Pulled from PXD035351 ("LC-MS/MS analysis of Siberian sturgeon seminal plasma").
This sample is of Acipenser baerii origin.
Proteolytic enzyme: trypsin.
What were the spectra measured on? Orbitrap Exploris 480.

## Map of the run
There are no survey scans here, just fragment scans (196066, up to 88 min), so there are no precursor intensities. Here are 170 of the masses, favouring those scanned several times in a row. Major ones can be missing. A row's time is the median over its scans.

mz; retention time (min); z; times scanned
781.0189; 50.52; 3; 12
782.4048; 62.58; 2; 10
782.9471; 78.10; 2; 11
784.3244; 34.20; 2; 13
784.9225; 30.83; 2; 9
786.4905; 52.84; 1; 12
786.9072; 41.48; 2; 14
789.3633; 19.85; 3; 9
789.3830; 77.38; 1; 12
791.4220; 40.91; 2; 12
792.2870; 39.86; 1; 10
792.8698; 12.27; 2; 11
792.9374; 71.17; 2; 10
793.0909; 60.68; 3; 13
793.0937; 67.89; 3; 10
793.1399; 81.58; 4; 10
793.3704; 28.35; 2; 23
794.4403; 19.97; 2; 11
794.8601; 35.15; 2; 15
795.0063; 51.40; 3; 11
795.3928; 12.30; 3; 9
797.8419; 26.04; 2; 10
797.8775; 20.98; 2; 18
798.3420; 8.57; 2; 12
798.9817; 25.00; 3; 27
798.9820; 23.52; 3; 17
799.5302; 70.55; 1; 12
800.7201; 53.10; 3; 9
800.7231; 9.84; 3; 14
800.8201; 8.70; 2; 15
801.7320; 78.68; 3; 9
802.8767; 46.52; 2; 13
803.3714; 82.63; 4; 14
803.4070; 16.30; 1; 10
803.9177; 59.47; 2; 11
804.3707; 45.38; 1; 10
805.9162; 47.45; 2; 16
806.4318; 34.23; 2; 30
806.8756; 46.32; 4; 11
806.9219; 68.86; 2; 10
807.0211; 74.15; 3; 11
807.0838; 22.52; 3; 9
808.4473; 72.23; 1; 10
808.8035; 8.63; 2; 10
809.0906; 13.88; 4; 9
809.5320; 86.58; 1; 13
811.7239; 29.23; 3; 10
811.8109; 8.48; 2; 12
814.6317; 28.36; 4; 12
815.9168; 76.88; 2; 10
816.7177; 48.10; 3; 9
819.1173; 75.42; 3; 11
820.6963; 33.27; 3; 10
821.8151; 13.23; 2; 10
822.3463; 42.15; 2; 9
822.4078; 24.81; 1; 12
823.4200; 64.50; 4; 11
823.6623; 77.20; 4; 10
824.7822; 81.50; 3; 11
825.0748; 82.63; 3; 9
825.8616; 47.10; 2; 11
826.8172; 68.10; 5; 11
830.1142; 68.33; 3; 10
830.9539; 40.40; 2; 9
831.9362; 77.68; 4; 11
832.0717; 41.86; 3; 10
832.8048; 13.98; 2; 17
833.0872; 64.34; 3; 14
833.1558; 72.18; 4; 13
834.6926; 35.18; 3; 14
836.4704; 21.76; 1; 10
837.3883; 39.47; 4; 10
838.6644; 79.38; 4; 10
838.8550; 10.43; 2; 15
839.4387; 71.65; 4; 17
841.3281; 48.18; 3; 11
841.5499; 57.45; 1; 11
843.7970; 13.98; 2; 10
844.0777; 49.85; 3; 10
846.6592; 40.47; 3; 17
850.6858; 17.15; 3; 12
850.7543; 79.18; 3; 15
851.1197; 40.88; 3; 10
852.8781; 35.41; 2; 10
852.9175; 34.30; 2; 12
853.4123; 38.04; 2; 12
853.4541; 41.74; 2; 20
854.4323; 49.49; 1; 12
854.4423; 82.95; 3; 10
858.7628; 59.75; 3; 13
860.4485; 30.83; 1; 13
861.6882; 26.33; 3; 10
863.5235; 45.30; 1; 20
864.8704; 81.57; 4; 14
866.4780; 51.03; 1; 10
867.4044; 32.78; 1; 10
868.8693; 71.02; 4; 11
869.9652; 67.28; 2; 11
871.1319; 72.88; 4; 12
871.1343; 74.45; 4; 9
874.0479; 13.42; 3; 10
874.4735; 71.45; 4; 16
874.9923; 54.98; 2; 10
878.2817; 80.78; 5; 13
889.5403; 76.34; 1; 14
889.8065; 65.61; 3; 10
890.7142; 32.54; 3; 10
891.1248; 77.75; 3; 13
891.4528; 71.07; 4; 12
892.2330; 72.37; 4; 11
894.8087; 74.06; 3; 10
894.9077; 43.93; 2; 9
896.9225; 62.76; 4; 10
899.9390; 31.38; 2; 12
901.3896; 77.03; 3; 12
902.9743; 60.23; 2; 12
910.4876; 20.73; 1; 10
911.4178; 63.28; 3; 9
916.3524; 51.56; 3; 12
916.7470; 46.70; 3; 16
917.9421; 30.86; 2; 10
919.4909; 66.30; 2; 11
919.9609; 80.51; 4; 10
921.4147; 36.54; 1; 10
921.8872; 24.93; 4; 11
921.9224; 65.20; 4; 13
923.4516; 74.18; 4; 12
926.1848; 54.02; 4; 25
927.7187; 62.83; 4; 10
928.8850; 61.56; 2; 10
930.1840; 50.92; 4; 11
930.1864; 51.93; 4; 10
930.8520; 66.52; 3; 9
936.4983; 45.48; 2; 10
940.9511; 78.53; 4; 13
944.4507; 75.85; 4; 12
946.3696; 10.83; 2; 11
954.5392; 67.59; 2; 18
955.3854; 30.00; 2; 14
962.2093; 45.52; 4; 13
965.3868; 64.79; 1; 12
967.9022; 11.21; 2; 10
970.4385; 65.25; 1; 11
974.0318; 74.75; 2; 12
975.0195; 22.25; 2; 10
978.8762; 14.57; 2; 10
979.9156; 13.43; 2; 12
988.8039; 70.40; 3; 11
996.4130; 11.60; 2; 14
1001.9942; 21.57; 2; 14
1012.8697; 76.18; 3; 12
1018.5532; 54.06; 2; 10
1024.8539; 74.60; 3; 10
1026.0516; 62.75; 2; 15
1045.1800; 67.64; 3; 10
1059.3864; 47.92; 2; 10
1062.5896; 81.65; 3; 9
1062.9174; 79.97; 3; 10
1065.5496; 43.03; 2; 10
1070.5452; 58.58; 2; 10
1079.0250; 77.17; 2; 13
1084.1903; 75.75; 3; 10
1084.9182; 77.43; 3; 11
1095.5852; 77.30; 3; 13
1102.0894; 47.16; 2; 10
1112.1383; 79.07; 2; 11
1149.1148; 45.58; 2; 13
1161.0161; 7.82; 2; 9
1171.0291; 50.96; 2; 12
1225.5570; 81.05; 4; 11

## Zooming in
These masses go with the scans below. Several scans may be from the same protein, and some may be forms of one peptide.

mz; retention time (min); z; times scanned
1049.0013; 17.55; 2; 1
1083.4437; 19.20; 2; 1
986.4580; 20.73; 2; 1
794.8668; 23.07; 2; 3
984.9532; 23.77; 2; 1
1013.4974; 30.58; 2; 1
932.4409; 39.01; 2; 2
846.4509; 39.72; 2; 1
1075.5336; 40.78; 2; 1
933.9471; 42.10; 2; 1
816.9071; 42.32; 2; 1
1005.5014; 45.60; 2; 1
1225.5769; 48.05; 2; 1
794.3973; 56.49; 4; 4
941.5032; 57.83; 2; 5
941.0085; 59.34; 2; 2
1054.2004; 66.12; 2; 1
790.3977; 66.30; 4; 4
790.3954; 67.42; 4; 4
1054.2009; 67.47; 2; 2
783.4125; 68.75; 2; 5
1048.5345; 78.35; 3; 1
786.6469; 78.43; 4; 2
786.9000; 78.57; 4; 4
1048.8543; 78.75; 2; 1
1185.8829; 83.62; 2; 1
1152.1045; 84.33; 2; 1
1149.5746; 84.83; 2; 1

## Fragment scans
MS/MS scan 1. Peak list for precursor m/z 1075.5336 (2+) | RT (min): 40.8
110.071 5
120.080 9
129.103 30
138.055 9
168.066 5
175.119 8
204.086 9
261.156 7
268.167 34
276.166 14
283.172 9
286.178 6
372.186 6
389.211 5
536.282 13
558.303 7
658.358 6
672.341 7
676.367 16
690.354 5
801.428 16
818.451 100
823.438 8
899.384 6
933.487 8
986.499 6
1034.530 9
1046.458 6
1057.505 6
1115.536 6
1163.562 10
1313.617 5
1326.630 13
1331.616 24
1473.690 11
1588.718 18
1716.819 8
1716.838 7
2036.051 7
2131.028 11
Putative peptide: ATLFKDFYETDPGKFQNK selected as M+1
Certainty: 99%
Source protein: Alpha-1,4 glucan phosphorylase (PYGM, A0AAD8CRJ0, Acipenser oxyrinchus)
Fragment annotation: imm. F 120.080 | y_1-H2O 129.103 | y_2 261.156 | b_3-H2O 268.167 | b_3 286.178 | y_3-NH3 372.186 | y_3 389.211 | y_4 536.282 | internal PGKFQ 558.303 | b_6-H2O 658.358 | b_6 676.367 | y_7-NH3 801.428 | y_7 818.451 | b_7 823.438 | y_8 933.487 | b_8 986.499 | y_9 1034.530 | b_9 1115.536 | y_10 1163.562 | b_11-H2O 1313.617 | y_11 1326.630 | b_11 1331.616 | y_12 1473.690 | y_13 1588.718 | y_14 1716.819

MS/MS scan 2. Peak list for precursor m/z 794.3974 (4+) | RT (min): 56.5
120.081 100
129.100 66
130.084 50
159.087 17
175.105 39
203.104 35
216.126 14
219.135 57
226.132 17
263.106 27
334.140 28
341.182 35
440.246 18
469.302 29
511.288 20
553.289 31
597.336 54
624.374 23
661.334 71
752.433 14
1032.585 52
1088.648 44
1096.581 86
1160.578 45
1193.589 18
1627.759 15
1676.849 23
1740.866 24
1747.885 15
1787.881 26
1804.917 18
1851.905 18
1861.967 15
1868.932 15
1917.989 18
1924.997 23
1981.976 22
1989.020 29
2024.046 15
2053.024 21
Putative peptide: TTFDAFPDKVAIQLNDTHPAM(+15.99)AIPELM(+15.99)R
Certainty: 35%
Not ruled out: something else [65%]
Source protein: Alpha-1,4 glucan phosphorylase (PYGM, A0AAD8CRJ0, Acipenser oxyrinchus), if the peptide is right
Fragment annotation: imm. F 120.081 | a_2 175.105 | b_2 203.104 | internal FDA 334.140 | internal PDK 341.182 | internal PDKVA 511.288 | y_5-CH4SO 597.336 | internal PDKVAI 624.374 | y_5 661.334 | y_10-CH4SO 1096.581 | y_10 1160.578 | b_11 1193.589 | y_14 1627.759 | y_15-CH4SO 1676.849 | y_15 1740.866 | y_16-NH3 1851.905 | y_16 1868.932 | y_17-CH4SO 1917.989 | y_17 1981.976 | y_18-CH4SO 1989.020 | y_18 2053.024

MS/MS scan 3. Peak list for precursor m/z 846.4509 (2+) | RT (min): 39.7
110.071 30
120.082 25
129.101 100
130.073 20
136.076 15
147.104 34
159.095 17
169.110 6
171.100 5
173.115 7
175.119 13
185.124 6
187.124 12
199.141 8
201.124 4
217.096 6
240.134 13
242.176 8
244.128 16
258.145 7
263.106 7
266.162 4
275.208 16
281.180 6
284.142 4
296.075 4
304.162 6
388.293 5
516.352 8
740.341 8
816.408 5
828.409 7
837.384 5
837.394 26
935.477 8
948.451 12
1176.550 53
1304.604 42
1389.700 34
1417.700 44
Putative peptide: IGDDYIRDLDQLKK
Certainty: 70%
Not ruled out: something else [30%]
Source protein: Alpha-1,4 glucan phosphorylase (PYGM, A0AAD8CRJ0, Acipenser oxyrinchus), if the peptide is right
Fragment annotation: y_1-H2O 129.101 | imm. Y 136.076 | a_3 258.145 | y_2 275.208 | y_3 388.293 | y_4 516.352 | b_8 948.451 | b_10 1176.550 | b_11 1304.604 | a_12 1389.700 | b_12 1417.700

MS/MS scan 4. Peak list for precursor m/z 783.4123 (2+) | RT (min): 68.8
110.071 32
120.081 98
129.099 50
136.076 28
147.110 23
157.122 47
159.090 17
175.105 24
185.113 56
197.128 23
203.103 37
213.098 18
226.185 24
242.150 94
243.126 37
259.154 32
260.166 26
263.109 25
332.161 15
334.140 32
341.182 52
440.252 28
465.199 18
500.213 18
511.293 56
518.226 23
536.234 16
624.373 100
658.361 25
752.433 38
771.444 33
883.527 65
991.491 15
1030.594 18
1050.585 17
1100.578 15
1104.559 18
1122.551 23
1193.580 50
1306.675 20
Putative peptide: TTFDAFPDKVAIQL
Certainty: 99%
Source protein: Alpha-1,4 glucan phosphorylase (PYGM, A0AAD8CRJ0, Acipenser oxyrinchus)
Fragment annotation: imm. F 120.081 | a_2 175.105 | b_2 203.103 | y_2-H2O 242.150 | b_3-H2O 332.161 | internal FDA 334.140 | internal PDK 341.182 | internal PDKV 440.252 | b_4 465.199 | b_5-H2O 518.226 | b_5 536.234 | internal PDKVAI 624.373 | y_8 883.527 | y_9 1030.594 | b_10 1122.551 | b_11 1193.580 | b_12 1306.675

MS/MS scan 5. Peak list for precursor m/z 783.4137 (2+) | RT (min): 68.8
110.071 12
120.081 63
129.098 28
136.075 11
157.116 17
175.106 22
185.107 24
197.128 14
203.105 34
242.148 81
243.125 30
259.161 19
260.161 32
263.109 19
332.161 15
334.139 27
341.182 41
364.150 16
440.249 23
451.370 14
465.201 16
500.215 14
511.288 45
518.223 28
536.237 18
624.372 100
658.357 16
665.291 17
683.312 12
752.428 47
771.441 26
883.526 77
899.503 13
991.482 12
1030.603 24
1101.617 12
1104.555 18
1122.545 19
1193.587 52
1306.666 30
The same precursor as scan 4 and at about the same time. Recurring here: that scan's b_2, b_4, b_5, b_10, b_11, b_12, y_8 and y_9.
Putative peptide: TTFDAFPDKVAIQL
Certainty: 99%
Source protein: Alpha-1,4 glucan phosphorylase (PYGM, A0AAD8CRJ0, Acipenser oxyrinchus)
Fragment annotation: imm. F 120.081 | a_2 175.106 | b_2 203.105 | y_2 260.161 | b_3-H2O 332.161 | internal FDA 334.139 | internal PDK 341.182 | internal TFD 364.150 | internal PDKV 440.249 | b_4 465.201 | internal PDKVA 511.288 | b_5-H2O 518.223 | b_5 536.237 | internal PDKVAI 624.372 | b_6-H2O 665.291 | b_6 683.312 | y_8 883.526 | y_9 1030.603 | y_10 1101.617 | b_10-H2O 1104.555 | b_10 1122.545 | b_11 1193.587 | b_12 1306.666

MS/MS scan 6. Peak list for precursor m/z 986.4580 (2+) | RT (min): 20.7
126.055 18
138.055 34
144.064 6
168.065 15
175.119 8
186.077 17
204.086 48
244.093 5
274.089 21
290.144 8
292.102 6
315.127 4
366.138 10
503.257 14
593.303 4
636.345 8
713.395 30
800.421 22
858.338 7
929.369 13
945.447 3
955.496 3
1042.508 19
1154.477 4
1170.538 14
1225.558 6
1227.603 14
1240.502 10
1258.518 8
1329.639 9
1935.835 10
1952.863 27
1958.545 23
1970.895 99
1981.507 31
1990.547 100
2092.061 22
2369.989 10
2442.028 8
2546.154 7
Putative peptide: VLDHQC(+45.99)GGANQSPINVDR selected as M+3
Certainty: 90%
Source protein: Carbonic anhydrase (EOD39_17921, A0A444U5Q7, Acipenser ruthenus)
Fragment annotation: y_1 175.119 | y_2 290.144 | y_4 503.257 | b_5 593.303 | y_6 713.395 | y_7 800.421 | y_9 1042.508 | y_12 1227.603

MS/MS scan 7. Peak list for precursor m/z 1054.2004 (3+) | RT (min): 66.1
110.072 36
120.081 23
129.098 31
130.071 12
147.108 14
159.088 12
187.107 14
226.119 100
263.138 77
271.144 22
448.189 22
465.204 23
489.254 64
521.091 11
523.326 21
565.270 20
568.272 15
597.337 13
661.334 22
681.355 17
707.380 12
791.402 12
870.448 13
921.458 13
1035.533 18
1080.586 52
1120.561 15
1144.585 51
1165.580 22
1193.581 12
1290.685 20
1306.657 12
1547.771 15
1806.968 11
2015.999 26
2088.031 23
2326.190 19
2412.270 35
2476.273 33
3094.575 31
Putative peptide: TTFDAFPDKVAIQLNDTHPAMAIPELM(+15.99)R selected as M+2
Certainty: 55%
Not ruled out: something else [45%]
Source protein: Alpha-1,4 glucan phosphorylase (PYGM, A0AAD8CRJ0, Acipenser oxyrinchus), if the peptide is right
Fragment annotation: imm. H 110.072 | imm. F 120.081 | b_4 465.204 | y_5-CH4SO 597.337 | y_5 661.334 | y_10-CH4SO 1080.586 | y_10 1144.585 | b_11 1193.581 | b_12 1306.657 | y_14-CH4SO 1547.771 | y_22-CH4SO 2412.270 | y_22 2476.273

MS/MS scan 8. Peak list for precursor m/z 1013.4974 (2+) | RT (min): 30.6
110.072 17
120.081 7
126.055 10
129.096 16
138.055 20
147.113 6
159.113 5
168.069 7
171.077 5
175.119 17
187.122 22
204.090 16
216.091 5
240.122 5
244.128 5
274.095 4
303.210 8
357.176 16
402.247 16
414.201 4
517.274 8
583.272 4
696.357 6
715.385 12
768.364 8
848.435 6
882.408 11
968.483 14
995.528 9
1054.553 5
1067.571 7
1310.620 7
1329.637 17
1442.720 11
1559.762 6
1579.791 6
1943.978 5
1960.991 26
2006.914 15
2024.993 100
Putative peptide: INM(+15.99)AHLC(+45.99)IVGSHAVN(+0.98)GVAR selected as M+1
Certainty: 90%
Source protein: Alpha-1,4 glucan phosphorylase (PYGM, A0AAD8CRJ0, Acipenser oxyrinchus)
Fragment annotation: imm. H 110.072 | y_1 175.119 | internal VGS 244.128 | y_4 402.247 | y_5 517.274 | b_5 583.272 | b_6 696.357 | y_10 968.483 | y_11 1067.571 | y_13 1329.637 | y_14 1442.720 | y_15 1579.791 | precursor 2024.993

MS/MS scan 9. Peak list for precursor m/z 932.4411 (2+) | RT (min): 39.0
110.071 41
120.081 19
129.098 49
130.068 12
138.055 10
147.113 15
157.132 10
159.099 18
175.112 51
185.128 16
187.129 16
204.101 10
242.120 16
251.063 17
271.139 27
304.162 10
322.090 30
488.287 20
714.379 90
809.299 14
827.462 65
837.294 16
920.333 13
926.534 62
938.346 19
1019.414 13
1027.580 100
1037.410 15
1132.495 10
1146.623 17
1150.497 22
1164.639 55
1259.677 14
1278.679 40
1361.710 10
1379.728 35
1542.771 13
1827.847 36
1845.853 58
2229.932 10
Putative peptide: TC(+45.99)AYTNHTVLPEALER
Certainty: 99%
Source protein: Alpha-1,4 glucan phosphorylase (PYGM, A0AAD8CRJ0, Acipenser oxyrinchus)
Fragment annotation: imm. H 110.071 | internal AL-CO 157.132 | internal AL 185.128 | y_2 304.162 | b_3 322.090 | y_4 488.287 | y_6 714.379 | y_7 827.462 | b_7 837.294 | b_8-H2O 920.333 | y_8 926.534 | b_8 938.346 | b_9-H2O 1019.414 | y_9 1027.580 | b_9 1037.410 | b_10-H2O 1132.495 | y_10-H2O 1146.623 | b_10 1150.497 | y_10 1164.639 | y_11 1278.679 | y_12-H2O 1361.710 | y_12 1379.728

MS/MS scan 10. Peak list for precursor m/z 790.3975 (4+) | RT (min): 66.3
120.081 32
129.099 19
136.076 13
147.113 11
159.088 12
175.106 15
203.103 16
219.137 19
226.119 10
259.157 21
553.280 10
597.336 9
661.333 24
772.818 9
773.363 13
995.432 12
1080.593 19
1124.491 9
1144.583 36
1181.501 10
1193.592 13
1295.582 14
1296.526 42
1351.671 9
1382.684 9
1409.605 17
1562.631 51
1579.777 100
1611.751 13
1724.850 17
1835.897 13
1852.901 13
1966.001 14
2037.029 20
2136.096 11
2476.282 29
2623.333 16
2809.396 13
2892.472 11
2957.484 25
Putative peptide: TTFDAFPDKVAIQLNDTHPAMAIPELM(+15.99)R
Certainty: 35%
Not ruled out: something else [65%]
Source protein: Alpha-1,4 glucan phosphorylase (PYGM, A0AAD8CRJ0, Acipenser oxyrinchus), if the peptide is right
Fragment annotation: imm. F 120.081 | a_2 175.106 | b_2 203.103 | y_5-CH4SO 597.336 | y_5 661.333 | y_10-CH4SO 1080.593 | y_10 1144.583 | b_11 1193.592 | y_12 1382.684 | precursor²⁺ 1579.777 | y_14 1611.751 | y_15 1724.850 | y_16-NH3 1835.897 | y_16 1852.901 | y_17 1966.001 | y_18 2037.029 | y_19 2136.096 | y_22 2476.282 | y_23 2623.333 | y_25 2809.396 | y_26-CH4SO 2892.472

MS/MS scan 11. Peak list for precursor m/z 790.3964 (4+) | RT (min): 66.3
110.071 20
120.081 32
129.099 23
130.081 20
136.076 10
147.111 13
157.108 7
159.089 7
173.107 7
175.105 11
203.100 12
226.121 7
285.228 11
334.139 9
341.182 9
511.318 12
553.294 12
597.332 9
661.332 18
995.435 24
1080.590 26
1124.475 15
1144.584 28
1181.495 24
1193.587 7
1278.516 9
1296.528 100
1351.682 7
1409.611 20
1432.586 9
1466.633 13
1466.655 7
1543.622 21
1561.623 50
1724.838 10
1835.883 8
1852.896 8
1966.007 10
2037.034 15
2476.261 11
Putative peptide: TTFDAFPDKVAIQLNDTHPAMAIPELM(+15.99)R
Certainty: 35%
Not ruled out: something else [65%]
Source protein: Alpha-1,4 glucan phosphorylase (PYGM, A0AAD8CRJ0, Acipenser oxyrinchus), if the peptide is right
Fragment annotation: imm. H 110.071 | imm. F 120.081 | y_1-H2O 157.108 | a_2 175.105 | b_2 203.100 | internal FDA 334.139 | internal PDK 341.182 | y_5-CH4SO 597.332 | y_5 661.332 | y_10-CH4SO 1080.590 | y_10 1144.584 | b_11 1193.587 | y_15 1724.838 | y_16-NH3 1835.883 | y_16 1852.896 | y_17 1966.007 | y_18 2037.034 | y_22 2476.261

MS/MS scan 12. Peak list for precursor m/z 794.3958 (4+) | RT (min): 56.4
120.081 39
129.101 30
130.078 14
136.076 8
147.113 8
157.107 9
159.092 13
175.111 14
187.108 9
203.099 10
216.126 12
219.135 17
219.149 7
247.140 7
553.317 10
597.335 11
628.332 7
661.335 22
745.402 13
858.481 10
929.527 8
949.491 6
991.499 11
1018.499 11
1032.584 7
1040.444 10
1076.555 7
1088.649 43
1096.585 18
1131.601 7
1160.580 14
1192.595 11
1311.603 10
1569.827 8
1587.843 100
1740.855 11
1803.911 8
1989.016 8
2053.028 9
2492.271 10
Putative peptide: TTFDAFPDKVAIQLNDTHPAM(+15.99)AIPELM(+15.99)R
Certainty: 35%
Not ruled out: something else [65%]
Source protein: Alpha-1,4 glucan phosphorylase (PYGM, A0AAD8CRJ0, Acipenser oxyrinchus), if the peptide is right
Fragment annotation: imm. F 120.081 | y_1-H2O 157.107 | a_2 175.111 | b_2 203.099 | y_5-CH4SO 597.335 | y_5 661.335 | y_17²⁺ 991.499 | y_18-NH3²⁺ 1018.499 | y_19²⁺ 1076.555 | y_10-CH4SO 1096.585 | y_20-H2O²⁺ 1131.601 | y_10 1160.580 | y_15 1740.855 | y_18-CH4SO 1989.016 | y_18 2053.028 | y_22 2492.271

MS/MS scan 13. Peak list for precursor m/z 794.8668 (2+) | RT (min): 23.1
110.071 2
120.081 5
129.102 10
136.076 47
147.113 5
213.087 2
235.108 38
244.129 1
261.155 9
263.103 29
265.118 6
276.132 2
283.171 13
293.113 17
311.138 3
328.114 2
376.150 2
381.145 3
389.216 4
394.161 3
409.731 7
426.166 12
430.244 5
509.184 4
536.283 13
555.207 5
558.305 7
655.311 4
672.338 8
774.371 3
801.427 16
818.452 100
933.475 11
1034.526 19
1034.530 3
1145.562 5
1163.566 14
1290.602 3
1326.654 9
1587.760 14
Putative peptide: DFYETDPGKFQNK
Certainty: 99%
Source protein: Alpha-1,4 glucan phosphorylase (PYGM, A0AAD8CRJ0, Acipenser oxyrinchus)
Fragment annotation: imm. F 120.081 | y_1-H2O 129.102 | imm. Y 136.076 | y_1 147.113 | internal DP 213.087 | a_2 235.108 | y_2-NH3 244.129 | y_2 261.155 | b_2 263.103 | internal YE-CO 265.118 | internal FQ 276.132 | internal YE 293.113 | internal FY 311.138 | internal YET-H2O 376.150 | y_3 389.216 | internal YET 394.161 | y_7²⁺ 409.731 | b_3 426.166 | internal PGKF 430.244 | internal YETD 509.184 | y_4 536.283 | b_4 555.207 | internal PGKFQ 558.305 | y_11-NH3²⁺ 655.311 | y_7-NH3 801.427 | y_7 818.452 | y_8 933.475 | y_9 1034.526 | y_10-H2O 1145.562 | y_10 1163.566

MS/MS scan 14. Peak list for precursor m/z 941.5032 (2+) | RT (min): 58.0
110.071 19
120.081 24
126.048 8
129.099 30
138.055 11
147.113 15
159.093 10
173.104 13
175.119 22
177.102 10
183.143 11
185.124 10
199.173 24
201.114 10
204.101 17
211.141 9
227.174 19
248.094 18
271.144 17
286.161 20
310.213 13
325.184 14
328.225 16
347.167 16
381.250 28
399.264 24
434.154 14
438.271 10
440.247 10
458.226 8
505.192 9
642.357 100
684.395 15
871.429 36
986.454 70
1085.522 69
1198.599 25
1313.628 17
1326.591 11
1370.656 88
Putative peptide: LITAIGDIVN(+0.98)NDPVVGDR
Certainty: 98%
Source protein: Alpha-1,4 glucan phosphorylase (PYGM, A0AAD8CRJ0, Acipenser oxyrinchus)
Fragment annotation: y_1 175.119 | b_2 227.174 | b_3-H2O 310.213 | b_3 328.225 | y_3 347.167 | b_4-H2O 381.250 | b_4 399.264 | y_6 642.357 | b_7 684.395 | y_8 871.429 | y_9 986.454 | y_10 1085.522 | y_11 1198.599 | y_12 1313.628 | y_13 1370.656

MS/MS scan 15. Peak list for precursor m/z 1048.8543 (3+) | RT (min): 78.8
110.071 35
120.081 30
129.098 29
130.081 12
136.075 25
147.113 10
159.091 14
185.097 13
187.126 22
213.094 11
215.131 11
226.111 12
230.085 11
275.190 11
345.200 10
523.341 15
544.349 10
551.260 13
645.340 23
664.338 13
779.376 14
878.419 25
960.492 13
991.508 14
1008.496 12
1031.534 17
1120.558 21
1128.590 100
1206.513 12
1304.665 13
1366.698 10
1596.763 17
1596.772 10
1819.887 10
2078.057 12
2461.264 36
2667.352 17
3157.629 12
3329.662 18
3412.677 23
Putative peptide: TTFDAFPDKVAIQLN(+0.98)DTHPAMAIPELMR selected as M+1
Certainty: 85%
Not ruled out: something else [15%]
Source protein: Alpha-1,4 glucan phosphorylase (PYGM, A0AAD8CRJ0, Acipenser oxyrinchus)
Fragment annotation: imm. H 110.071 | imm. F 120.081 | y_5 645.340 | y_8 960.492 | b_18²⁺ 1008.496 | y_9 1031.534 | y_10 1128.590 | y_23²⁺ 1304.665 | y_12 1366.698 | y_14 1596.763 | y_16-H2O 1819.887 | y_22 2461.264

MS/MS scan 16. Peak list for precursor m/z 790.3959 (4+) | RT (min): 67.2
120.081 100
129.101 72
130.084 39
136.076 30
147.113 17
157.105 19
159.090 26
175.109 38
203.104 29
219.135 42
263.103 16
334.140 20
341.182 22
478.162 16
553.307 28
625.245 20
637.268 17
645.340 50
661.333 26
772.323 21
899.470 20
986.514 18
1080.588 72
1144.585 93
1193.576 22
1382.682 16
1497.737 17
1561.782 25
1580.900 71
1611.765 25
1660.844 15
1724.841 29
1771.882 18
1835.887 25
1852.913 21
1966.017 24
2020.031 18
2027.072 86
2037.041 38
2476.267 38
Putative peptide: TTFDAFPDKVAIQLNDTHPAM(+15.99)AIPELMR
Certainty: 35%
Not ruled out: something else [65%]
Source protein: Alpha-1,4 glucan phosphorylase (PYGM, A0AAD8CRJ0, Acipenser oxyrinchus), if the peptide is right
Fragment annotation: imm. F 120.081 | a_2 175.109 | b_2 203.104 | internal FD 263.103 | internal FDA 334.140 | internal PDK 341.182 | y_5 645.340 | y_10-CH4SO 1080.588 | y_10 1144.585 | b_11 1193.576 | y_12 1382.682 | y_13 1497.737 | y_14 1611.765 | y_15-CH4SO 1660.844 | y_15 1724.841 | y_16-NH3 1835.887 | y_16 1852.913 | y_17 1966.017 | y_18-NH3 2020.031 | y_18 2037.041 | y_22 2476.267

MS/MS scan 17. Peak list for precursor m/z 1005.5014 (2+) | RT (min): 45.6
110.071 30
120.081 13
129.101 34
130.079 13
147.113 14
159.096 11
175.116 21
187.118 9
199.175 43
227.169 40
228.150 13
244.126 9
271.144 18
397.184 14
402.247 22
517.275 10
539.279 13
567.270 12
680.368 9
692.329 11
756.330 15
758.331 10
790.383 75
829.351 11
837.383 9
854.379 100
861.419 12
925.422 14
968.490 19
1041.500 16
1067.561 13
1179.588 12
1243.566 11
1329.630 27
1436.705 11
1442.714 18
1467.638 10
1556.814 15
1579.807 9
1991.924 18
Putative peptide: INMAHLC(+45.99)IVGSHAVN(+0.98)GVAR selected as M+1
Certainty: 60%
Not ruled out: something else [40%]
Source protein: Alpha-1,4 glucan phosphorylase (PYGM, A0AAD8CRJ0, Acipenser oxyrinchus), if the peptide is right
Fragment annotation: imm. H 110.071 | y_1 175.116 | y_4 402.247 | y_5 517.275 | a_5 539.279 | b_5 567.270 | b_6 680.368 | y_15²⁺ 790.383 | b_7 829.351 | b_8-NH3 925.422 | y_10 968.490 | b_9 1041.500 | y_11 1067.561 | y_13 1329.630 | y_14 1442.714 | y_15 1579.807

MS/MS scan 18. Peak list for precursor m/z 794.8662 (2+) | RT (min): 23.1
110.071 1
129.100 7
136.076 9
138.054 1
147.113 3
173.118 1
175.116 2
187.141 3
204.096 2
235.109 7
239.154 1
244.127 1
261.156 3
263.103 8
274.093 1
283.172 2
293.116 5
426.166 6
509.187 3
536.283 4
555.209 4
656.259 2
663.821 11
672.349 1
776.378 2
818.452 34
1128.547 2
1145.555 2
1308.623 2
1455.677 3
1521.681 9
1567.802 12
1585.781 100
The same precursor as scan 13 and at about the same time. The peaks in common include that scan's b_2, b_3, b_4, y_1, y_2, y_4 and y_7.
Putative peptide: DFYETDPGKFQNK
Certainty: 99%
Source protein: Alpha-1,4 glucan phosphorylase (PYGM, A0AAD8CRJ0, Acipenser oxyrinchus)
Fragment annotation: imm. Y 136.076 | y_1 147.113 | a_2 235.109 | y_2-NH3 244.127 | y_2 261.156 | b_2 263.103 | b_3 426.166 | internal YETD 509.187 | y_4 536.283 | b_4 555.209 | b_5 656.259 | y_11²⁺ 663.821 | internal PGKFQN 672.349 | y_7 818.452 | y_10-H2O 1145.555 | y_11-H2O 1308.623

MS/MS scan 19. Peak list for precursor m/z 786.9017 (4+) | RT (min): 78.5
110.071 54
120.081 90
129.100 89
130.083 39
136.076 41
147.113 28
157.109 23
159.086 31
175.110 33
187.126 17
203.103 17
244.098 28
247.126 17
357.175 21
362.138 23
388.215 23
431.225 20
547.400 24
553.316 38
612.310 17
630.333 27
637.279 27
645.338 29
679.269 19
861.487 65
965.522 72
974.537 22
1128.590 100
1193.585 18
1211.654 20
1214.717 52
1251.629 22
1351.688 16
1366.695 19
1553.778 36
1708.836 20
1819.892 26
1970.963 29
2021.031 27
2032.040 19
Putative peptide: TTFDAFPDKVAIQLNDTHPAMAIPELMR selected as M+2
Certainty: 85%
Not ruled out: something else [15%]
Source protein: Alpha-1,4 glucan phosphorylase (PYGM, A0AAD8CRJ0, Acipenser oxyrinchus)
Fragment annotation: imm. H 110.071 | imm. F 120.081 | y_1-H2O 157.109 | a_2 175.110 | b_2 203.103 | y_5 645.338 | y_10 1128.590 | b_11 1193.585 | y_12 1366.695 | y_15 1708.836 | y_16-NH3 1819.892 | y_18 2021.031

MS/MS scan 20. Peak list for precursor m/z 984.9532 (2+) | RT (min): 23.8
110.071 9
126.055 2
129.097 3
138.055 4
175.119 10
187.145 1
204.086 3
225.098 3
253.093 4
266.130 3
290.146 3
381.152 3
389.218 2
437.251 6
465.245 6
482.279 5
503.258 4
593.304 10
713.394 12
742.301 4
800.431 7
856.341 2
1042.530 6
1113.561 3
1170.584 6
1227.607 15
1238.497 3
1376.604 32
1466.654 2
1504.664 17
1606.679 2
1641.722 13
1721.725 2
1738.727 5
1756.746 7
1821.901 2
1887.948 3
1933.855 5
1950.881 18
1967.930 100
Putative peptide: VLDHQC(+45.99)GGANQSPINVDR
Certainty: 99%
Source protein: Carbonic anhydrase (EOD39_17921, A0A444U5Q7, Acipenser ruthenus)
Fragment annotation: imm. H 110.071 | y_1 175.119 | internal DH-CO 225.098 | internal DH 253.093 | y_2 290.146 | internal DHQ 381.152 | y_3 389.218 | a_4 437.251 | b_4 465.245 | y_4 503.258 | b_5 593.304 | y_6 713.394 | b_6 742.301 | y_7 800.431 | b_8 856.341 | y_9 1042.530 | y_10 1113.561 | y_11 1170.584 | y_12 1227.607 | b_12-H2O 1238.497 | y_13 1376.604 | b_14 1466.654 | y_14 1504.664 | y_15 1641.722 | y_16-H2O 1738.727 | y_16 1756.746

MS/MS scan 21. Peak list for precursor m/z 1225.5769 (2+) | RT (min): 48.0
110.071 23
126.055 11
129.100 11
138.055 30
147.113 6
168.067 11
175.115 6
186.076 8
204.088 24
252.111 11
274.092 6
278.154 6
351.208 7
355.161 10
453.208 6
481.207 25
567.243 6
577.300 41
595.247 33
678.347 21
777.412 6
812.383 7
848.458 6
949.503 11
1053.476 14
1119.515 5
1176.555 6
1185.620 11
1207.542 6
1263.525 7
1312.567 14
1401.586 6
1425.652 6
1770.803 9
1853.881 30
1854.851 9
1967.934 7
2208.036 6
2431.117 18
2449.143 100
Putative peptide: VIPAADLSEQ(+0.98)ISTAGTEASGTGN(+0.98)MK
Certainty: 70%
Not ruled out: VIPAADLSEQISTAGTEASGTGN(+0.98)MK selected as M+1 [10%]; something else [20%]
Either deamidation, or the instrument picked a heavier isotope.
Source protein: Alpha-1,4 glucan phosphorylase (PYGM, A0AAD8CRJ0, Acipenser oxyrinchus), if the peptide is right
Fragment annotation (top candidate): y_1 147.113 | y_2 278.154 | y_23²⁺ 1119.515 | y_14 1312.567 | y_15 1425.652

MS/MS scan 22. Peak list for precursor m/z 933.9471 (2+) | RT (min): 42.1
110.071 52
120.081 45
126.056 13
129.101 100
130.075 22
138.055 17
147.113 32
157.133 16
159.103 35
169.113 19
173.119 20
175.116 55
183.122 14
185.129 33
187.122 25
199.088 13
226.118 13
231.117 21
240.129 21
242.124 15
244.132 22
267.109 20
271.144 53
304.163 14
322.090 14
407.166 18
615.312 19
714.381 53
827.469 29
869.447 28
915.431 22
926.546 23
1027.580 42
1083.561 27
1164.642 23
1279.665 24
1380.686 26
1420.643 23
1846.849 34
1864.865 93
Putative peptide: TC(+45.99)AYTNHTVLPEALER selected as M+3
Certainty: 70%
Not ruled out: TC(+45.99)AYTN(+0.98)HTVLPEALER selected as M+2 [30%]
Either deamidation, or the instrument picked a heavier isotope.
Source protein: Alpha-1,4 glucan phosphorylase (PYGM, A0AAD8CRJ0, Acipenser oxyrinchus)
Fragment annotation (top candidate): imm. H 110.071 | y_1 175.116 | y_2 304.163 | b_3 322.090 | y_6 714.381 | y_7 827.469 | y_8 926.546 | y_9 1027.580 | y_10 1164.642

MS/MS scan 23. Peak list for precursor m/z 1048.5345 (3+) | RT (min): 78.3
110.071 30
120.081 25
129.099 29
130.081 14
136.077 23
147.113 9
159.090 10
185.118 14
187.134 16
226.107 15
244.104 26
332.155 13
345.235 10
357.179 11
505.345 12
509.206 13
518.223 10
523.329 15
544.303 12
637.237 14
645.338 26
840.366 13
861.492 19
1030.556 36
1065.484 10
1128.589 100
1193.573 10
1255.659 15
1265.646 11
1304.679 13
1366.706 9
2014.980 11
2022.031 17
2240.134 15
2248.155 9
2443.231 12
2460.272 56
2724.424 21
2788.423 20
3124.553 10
Putative peptide: TTFDAFPDKVAIQLNDTHPAMAIPELMR selected as M+1
Certainty: 90%
Source protein: Alpha-1,4 glucan phosphorylase (PYGM, A0AAD8CRJ0, Acipenser oxyrinchus)
Fragment annotation: imm. H 110.071 | imm. F 120.081 | b_5-H2O 518.223 | y_5 645.338 | y_10 1128.589 | b_11 1193.573 | y_11 1265.646 | y_12 1366.706 | b_18 2014.980 | y_22-NH3 2443.231 | y_22 2460.272

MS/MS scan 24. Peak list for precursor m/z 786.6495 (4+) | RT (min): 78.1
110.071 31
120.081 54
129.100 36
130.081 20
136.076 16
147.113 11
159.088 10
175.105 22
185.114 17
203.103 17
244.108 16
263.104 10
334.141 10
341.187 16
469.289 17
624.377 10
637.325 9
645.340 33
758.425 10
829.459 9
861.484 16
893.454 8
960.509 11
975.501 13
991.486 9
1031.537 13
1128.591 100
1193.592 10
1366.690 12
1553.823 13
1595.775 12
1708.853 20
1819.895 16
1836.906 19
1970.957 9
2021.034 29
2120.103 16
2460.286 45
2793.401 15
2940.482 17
Putative peptide: TTFDAFPDKVAIQLNDTHPAMAIPELMR selected as M+1
Certainty: 99%
Source protein: Alpha-1,4 glucan phosphorylase (PYGM, A0AAD8CRJ0, Acipenser oxyrinchus)
Fragment annotation: imm. H 110.071 | imm. F 120.081 | a_2 175.105 | b_2 203.103 | internal FD 263.104 | internal FDA 334.141 | internal PDKVAI 624.377 | y_5 645.340 | y_6 758.425 | y_7 829.459 | y_24³⁺ 893.454 | y_8 960.509 | y_17²⁺ 975.501 | y_9 1031.537 | y_10 1128.591 | b_11 1193.592 | y_12 1366.690 | y_14 1595.775 | y_15 1708.853 | y_16-NH3 1819.895 | y_16 1836.906 | y_18 2021.034 | y_19 2120.103 | y_22 2460.286 | y_25 2793.401 | y_26 2940.482

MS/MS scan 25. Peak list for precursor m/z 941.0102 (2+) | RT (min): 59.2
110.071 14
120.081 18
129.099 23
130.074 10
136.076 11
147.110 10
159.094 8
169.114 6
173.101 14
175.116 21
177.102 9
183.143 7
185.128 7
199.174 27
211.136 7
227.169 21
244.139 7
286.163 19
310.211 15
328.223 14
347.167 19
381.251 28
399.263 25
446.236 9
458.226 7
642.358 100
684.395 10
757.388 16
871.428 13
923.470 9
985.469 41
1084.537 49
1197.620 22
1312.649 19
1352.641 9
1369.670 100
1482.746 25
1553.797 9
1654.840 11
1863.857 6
Against scan 14, this peptide measures about 0.99 Da lighter. Shared peaks include that scan's b_3, b_4, b_7, y_1, y_3, y_6 and y_8. Shifted by that mass: scan 14's y_9 to 985.469, y_10 to 1084.537, y_11 to 1197.620, y_12 to 1312.649, y_13 to 1369.670.
Putative peptide: LITAIGDIVNNDPVVGDR
Certainty: 99%
Source protein: Alpha-1,4 glucan phosphorylase (PYGM, A0AAD8CRJ0, Acipenser oxyrinchus)
Fragment annotation: y_1 175.116 | internal AI 185.128 | b_3-H2O 310.211 | b_3 328.223 | y_3 347.167 | b_4-H2O 381.251 | b_4 399.263 | y_4 446.236 | y_6 642.358 | b_7 684.395 | y_7 757.388 | y_8 871.428 | y_9 985.469 | y_10 1084.537 | y_11 1197.620 | y_12 1312.649 | y_13-NH3 1352.641 | y_13 1369.670 | y_14 1482.746 | y_15 1553.797 | y_16 1654.840

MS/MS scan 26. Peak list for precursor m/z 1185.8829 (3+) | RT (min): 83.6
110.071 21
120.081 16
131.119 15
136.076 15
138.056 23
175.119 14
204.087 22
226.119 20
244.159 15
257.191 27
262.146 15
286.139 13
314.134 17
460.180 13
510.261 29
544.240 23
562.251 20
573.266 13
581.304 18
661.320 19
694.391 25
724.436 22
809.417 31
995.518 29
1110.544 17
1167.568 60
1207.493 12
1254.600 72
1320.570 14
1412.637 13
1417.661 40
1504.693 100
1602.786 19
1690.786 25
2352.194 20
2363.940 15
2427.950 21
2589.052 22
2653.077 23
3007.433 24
Putative peptide: VSDTDNTNYNTIIDGLQSVSYSGDSVDLASTFR selected as M+1
Certainty: 80%
Not ruled out: VSDTDNTNYNTIIDGLQ(+0.98)SVSYSGDSVDLASTFR [5%]; something else [15%]
Either deamidation, or the instrument picked a heavier isotope.
Source protein: Carbonic anhydrase (EOD39_17921, A0A444U5Q7, Acipenser ruthenus)
Fragment annotation (top candidate): imm. F 120.081 | imm. Y 136.076 | y_1 175.119 | internal IDG 286.139 | y_5 581.304 | y_6 694.391 | y_7 809.417 | y_9 995.518 | y_10 1110.544 | y_11 1167.568 | b_11-H2O 1207.493 | y_12 1254.600 | b_12-H2O 1320.570 | y_13 1417.661 | y_14 1504.693 | y_16 1690.786

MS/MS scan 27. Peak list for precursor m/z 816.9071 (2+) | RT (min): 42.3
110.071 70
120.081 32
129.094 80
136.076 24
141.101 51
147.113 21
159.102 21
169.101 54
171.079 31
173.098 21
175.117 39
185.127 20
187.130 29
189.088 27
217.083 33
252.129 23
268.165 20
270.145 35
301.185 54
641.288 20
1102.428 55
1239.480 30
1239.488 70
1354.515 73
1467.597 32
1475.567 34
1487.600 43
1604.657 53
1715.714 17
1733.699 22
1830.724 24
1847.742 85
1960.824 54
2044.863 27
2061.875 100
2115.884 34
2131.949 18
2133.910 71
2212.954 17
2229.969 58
Putative peptide: no peptide assigned

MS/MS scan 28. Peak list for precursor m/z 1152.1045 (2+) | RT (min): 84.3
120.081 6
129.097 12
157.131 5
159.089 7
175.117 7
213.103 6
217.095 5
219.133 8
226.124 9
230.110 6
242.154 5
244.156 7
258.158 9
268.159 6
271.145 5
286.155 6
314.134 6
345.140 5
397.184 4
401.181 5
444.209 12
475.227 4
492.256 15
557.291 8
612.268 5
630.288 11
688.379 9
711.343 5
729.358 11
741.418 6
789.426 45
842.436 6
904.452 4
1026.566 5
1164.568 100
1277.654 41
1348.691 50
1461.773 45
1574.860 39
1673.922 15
Putative peptide: not identified

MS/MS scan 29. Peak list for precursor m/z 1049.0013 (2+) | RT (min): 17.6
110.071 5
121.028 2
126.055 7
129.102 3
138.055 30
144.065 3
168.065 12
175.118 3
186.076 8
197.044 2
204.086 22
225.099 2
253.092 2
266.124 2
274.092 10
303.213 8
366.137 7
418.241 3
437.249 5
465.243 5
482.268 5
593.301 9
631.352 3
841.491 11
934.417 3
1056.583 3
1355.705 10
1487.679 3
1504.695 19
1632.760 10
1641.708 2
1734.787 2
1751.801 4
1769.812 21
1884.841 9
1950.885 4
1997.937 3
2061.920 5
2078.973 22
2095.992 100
Compared with scan 20, the neutral mass is about 128.10 Da heavier. Shared peaks include scan 20's b_4 and b_5. Moved by the same mass: that scan's y_1 to 303.213 (y_2 here), y_2 to 418.241 (y_3 here), y_4 to 631.352 (y_5 here), y_6 to 841.491 (y_7 here), y_12 to 1355.705 (y_13 here).
Putative peptide: VLDHQC(+45.99)GGANQSPINVDRK
Certainty: 99%
Source protein: Carbonic anhydrase (EOD39_17921, A0A444U5Q7, Acipenser ruthenus)
Fragment annotation: imm. H 110.071 | y_1-H2O 129.102 | y_2 303.213 | y_3 418.241 | a_4 437.249 | b_4 465.243 | b_5 593.301 | y_5 631.352 | y_7 841.491 | y_17-NH3²⁺ 934.417 | y_9 1056.583 | y_13 1355.705 | y_14-NH3 1487.679 | y_14 1504.695 | y_15 1632.760 | y_16-H2O 1751.801 | y_16 1769.812 | y_17 1884.841 | b_18 1950.885 | y_18 1997.937

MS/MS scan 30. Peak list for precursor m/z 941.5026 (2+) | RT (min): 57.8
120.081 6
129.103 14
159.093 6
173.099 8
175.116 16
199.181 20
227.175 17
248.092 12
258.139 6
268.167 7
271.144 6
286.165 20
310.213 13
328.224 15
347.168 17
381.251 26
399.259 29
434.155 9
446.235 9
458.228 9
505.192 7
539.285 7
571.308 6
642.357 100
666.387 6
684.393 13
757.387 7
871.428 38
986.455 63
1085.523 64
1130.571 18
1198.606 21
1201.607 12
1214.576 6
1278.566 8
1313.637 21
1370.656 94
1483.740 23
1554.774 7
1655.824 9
The same precursor as scan 14 and at about the same time. Recurring here: scan 14's y_3, y_6, y_8, y_9, y_10, y_11, y_12 and y_13.
Putative peptide: LITAIGDIVN(+0.98)NDPVVGDR
Certainty: 98%
Source protein: Alpha-1,4 glucan phosphorylase (PYGM, A0AAD8CRJ0, Acipenser oxyrinchus)
Fragment annotation: a_2 199.181 | b_2 227.175 | b_3-H2O 310.213 | b_3 328.224 | y_3 347.168 | b_4-H2O 381.251 | b_4 399.259 | y_4 446.235 | y_6 642.357 | b_7-H2O 666.387 | b_7 684.393 | y_7 757.387 | y_8 871.428 | y_9 986.455 | y_10 1085.523 | y_11 1198.606 | y_12 1313.637 | y_13 1370.656 | y_14 1483.740 | y_15 1554.774 | y_16 1655.824

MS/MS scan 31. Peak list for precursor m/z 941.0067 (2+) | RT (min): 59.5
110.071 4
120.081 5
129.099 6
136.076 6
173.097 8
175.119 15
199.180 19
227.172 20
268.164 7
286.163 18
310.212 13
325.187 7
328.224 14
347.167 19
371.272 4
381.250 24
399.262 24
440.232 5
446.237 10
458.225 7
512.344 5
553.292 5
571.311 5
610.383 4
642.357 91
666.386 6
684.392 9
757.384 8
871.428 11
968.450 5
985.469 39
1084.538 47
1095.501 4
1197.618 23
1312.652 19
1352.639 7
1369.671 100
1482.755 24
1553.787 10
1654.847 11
The same precursor as scan 25 and at about the same time. The peaks in common include scan 25's y_9, y_10, y_11, y_12, y_13, y_14, y_15 and y_16.
Putative peptide: LITAIGDIVNNDPVVGDR
Certainty: 99%
Source protein: Alpha-1,4 glucan phosphorylase (PYGM, A0AAD8CRJ0, Acipenser oxyrinchus)
Fragment annotation: y_1 175.119 | a_2 199.180 | b_3-H2O 310.212 | b_3 328.224 | y_3 347.167 | b_4-H2O 381.250 | b_4 399.262 | y_4 446.237 | b_5 512.344 | y_6 642.357 | b_7-H2O 666.386 | b_7 684.392 | y_7 757.384 | y_8 871.428 | y_9-NH3 968.450 | y_9 985.469 | y_10 1084.538 | y_11 1197.618 | y_12 1312.652 | y_13-NH3 1352.639 | y_13 1369.671 | y_14 1482.755 | y_15 1553.787 | y_16 1654.847

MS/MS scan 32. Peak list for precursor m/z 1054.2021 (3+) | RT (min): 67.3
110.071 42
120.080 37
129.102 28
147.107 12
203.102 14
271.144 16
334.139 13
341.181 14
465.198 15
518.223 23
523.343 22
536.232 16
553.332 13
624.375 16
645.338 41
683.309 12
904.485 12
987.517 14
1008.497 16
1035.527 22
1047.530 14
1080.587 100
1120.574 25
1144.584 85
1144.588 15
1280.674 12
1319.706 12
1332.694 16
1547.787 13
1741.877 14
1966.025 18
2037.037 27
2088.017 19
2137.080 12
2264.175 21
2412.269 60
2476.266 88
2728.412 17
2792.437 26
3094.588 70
Putative peptide: TTFDAFPDKVAIQLNDTHPAM(+15.99)AIPELMR selected as M+2
Certainty: 85%
Not ruled out: something else [15%]
Source protein: Alpha-1,4 glucan phosphorylase (PYGM, A0AAD8CRJ0, Acipenser oxyrinchus)
Fragment annotation: imm. H 110.071 | imm. F 120.080 | b_2 203.102 | internal FDA 334.139 | internal PDK 341.181 | b_4 465.198 | b_5-H2O 518.223 | b_5 536.232 | internal PDKVAI 624.375 | y_5 645.338 | b_6 683.309 | y_9 1047.530 | y_10-CH4SO 1080.587 | y_10 1144.584 | b_14 1547.787 | y_17 1966.025 | y_18 2037.037 | y_20 2264.175 | y_22-CH4SO 2412.269 | y_22 2476.266

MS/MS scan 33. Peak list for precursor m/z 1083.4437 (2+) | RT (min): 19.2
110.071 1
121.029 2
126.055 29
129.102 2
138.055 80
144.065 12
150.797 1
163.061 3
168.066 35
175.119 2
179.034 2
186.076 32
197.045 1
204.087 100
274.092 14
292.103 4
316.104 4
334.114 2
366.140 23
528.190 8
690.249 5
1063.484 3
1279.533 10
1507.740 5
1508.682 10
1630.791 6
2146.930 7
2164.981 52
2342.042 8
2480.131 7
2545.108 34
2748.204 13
Putative peptide: no confident match

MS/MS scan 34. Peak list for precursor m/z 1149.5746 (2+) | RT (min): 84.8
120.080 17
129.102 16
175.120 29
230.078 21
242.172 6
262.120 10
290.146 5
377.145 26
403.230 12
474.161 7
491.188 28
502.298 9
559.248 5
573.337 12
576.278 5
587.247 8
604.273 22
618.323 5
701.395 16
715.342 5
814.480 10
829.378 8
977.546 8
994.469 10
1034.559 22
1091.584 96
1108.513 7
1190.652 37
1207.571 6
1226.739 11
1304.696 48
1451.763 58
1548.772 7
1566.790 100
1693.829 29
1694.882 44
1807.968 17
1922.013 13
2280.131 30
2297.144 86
Putative peptide: NDFNLKDFNVGGYIQAVLDR
Certainty: 99%
Source protein: Alpha-1,4 glucan phosphorylase (PYGM, A0AAD8CRJ0, Acipenser oxyrinchus)
Fragment annotation: imm. F 120.080 | y_1 175.120 | b_2 230.078 | internal FN 262.120 | y_2 290.146 | b_3 377.145 | y_3 403.230 | b_4-NH3 474.161 | b_4 491.188 | y_4 502.298 | y_5 573.337 | a_5 576.278 | b_5-NH3 587.247 | b_5 604.273 | y_6 701.395 | b_6-NH3 715.342 | y_7 814.480 | b_7-H2O 829.378 | y_8 977.546 | b_8 994.469 | y_9 1034.559 | y_10 1091.584 | b_9 1108.513 | y_11 1190.652 | b_10 1207.571 | y_12 1304.696 | y_13 1451.763 | y_14-H2O 1548.772 | y_14 1566.790 | y_15 1694.882 | y_16 1807.968 | y_17 1922.013

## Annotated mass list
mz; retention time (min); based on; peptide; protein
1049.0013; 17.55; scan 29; VLDHQC(+45.99)GGANQSPINVDRK; Carbonic anhydrase (A0A444U5Q7)
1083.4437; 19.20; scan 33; unknown; -
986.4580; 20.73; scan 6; VLDHQC(+45.99)GGANQSPINVDR selected as M+3; Carbonic anhydrase (A0A444U5Q7)
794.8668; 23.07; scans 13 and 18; DFYETDPGKFQNK; PYGM
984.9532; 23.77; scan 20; VLDHQC(+45.99)GGANQSPINVDR; Carbonic anhydrase (A0A444U5Q7)
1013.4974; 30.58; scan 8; INM(+15.99)AHLC(+45.99)IVGSHAVN(+0.98)GVAR selected as M+1; PYGM
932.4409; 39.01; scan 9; TC(+45.99)AYTNHTVLPEALER; PYGM
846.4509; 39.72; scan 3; IGDDYIRDLDQLKK (uncertain); PYGM, if the peptide is right
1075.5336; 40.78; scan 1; ATLFKDFYETDPGKFQNK selected as M+1; PYGM
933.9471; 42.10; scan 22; TC(+45.99)AYTNHTVLPEALER selected as M+3 (uncertain); PYGM
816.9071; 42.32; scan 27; unknown; -
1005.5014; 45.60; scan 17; INMAHLC(+45.99)IVGSHAVN(+0.98)GVAR selected as M+1 (uncertain); PYGM, if the peptide is right
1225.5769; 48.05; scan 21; VIPAADLSEQ(+0.98)ISTAGTEASGTGN(+0.98)MK (uncertain); PYGM, if the peptide is right
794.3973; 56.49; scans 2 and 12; TTFDAFPDKVAIQLNDTHPAM(+15.99)AIPELM(+15.99)R (only a guess); PYGM, if the peptide is right
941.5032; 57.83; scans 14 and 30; LITAIGDIVN(+0.98)NDPVVGDR; PYGM
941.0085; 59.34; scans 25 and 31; LITAIGDIVNNDPVVGDR; PYGM
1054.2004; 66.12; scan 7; TTFDAFPDKVAIQLNDTHPAMAIPELM(+15.99)R selected as M+2 (uncertain); PYGM, if the peptide is right
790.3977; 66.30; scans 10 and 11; TTFDAFPDKVAIQLNDTHPAMAIPELM(+15.99)R (only a guess); PYGM, if the peptide is right
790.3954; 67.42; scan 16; TTFDAFPDKVAIQLNDTHPAM(+15.99)AIPELMR (only a guess); PYGM, if the peptide is right
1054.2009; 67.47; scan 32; TTFDAFPDKVAIQLNDTHPAM(+15.99)AIPELMR selected as M+2; PYGM
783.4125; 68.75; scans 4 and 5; TTFDAFPDKVAIQL; PYGM
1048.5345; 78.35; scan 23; TTFDAFPDKVAIQLNDTHPAMAIPELMR selected as M+1; PYGM
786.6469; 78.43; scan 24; TTFDAFPDKVAIQLNDTHPAMAIPELMR selected as M+1; PYGM
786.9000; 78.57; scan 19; TTFDAFPDKVAIQLNDTHPAMAIPELMR selected as M+2; PYGM
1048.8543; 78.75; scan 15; TTFDAFPDKVAIQLN(+0.98)DTHPAMAIPELMR selected as M+1; PYGM
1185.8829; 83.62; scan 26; VSDTDNTNYNTIIDGLQSVSYSGDSVDLASTFR selected as M+1 (uncertain); Carbonic anhydrase (A0A444U5Q7)
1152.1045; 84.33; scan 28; unknown; -
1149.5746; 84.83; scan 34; NDFNLKDFNVGGYIQAVLDR; PYGM

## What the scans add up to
- Scans 1, 4, 5, 8, 9, 13, 14, 15, 18, 19, 22, 23, 24, 25, 30, 31, 32 and 34: 8 peptides of Alpha-1,4 glucan phosphorylase (PYGM, A0AAD8CRJ0, Acipenser oxyrinchus). These scans cover residues 251-270, 325-352, 372-387, 440-458, 466-483 and 623-640 of its 842 residues. Scans 2, 3, 7, 10, 11, 12, 16, 17 and 21 may belong here too.
- Scans 6, 20, 26 and 29: 3 peptides of Carbonic anhydrase (EOD39_17921, A0A444U5Q7, Acipenser ruthenus). These scans cover residues 98-116 and 229-261 of its 372 residues.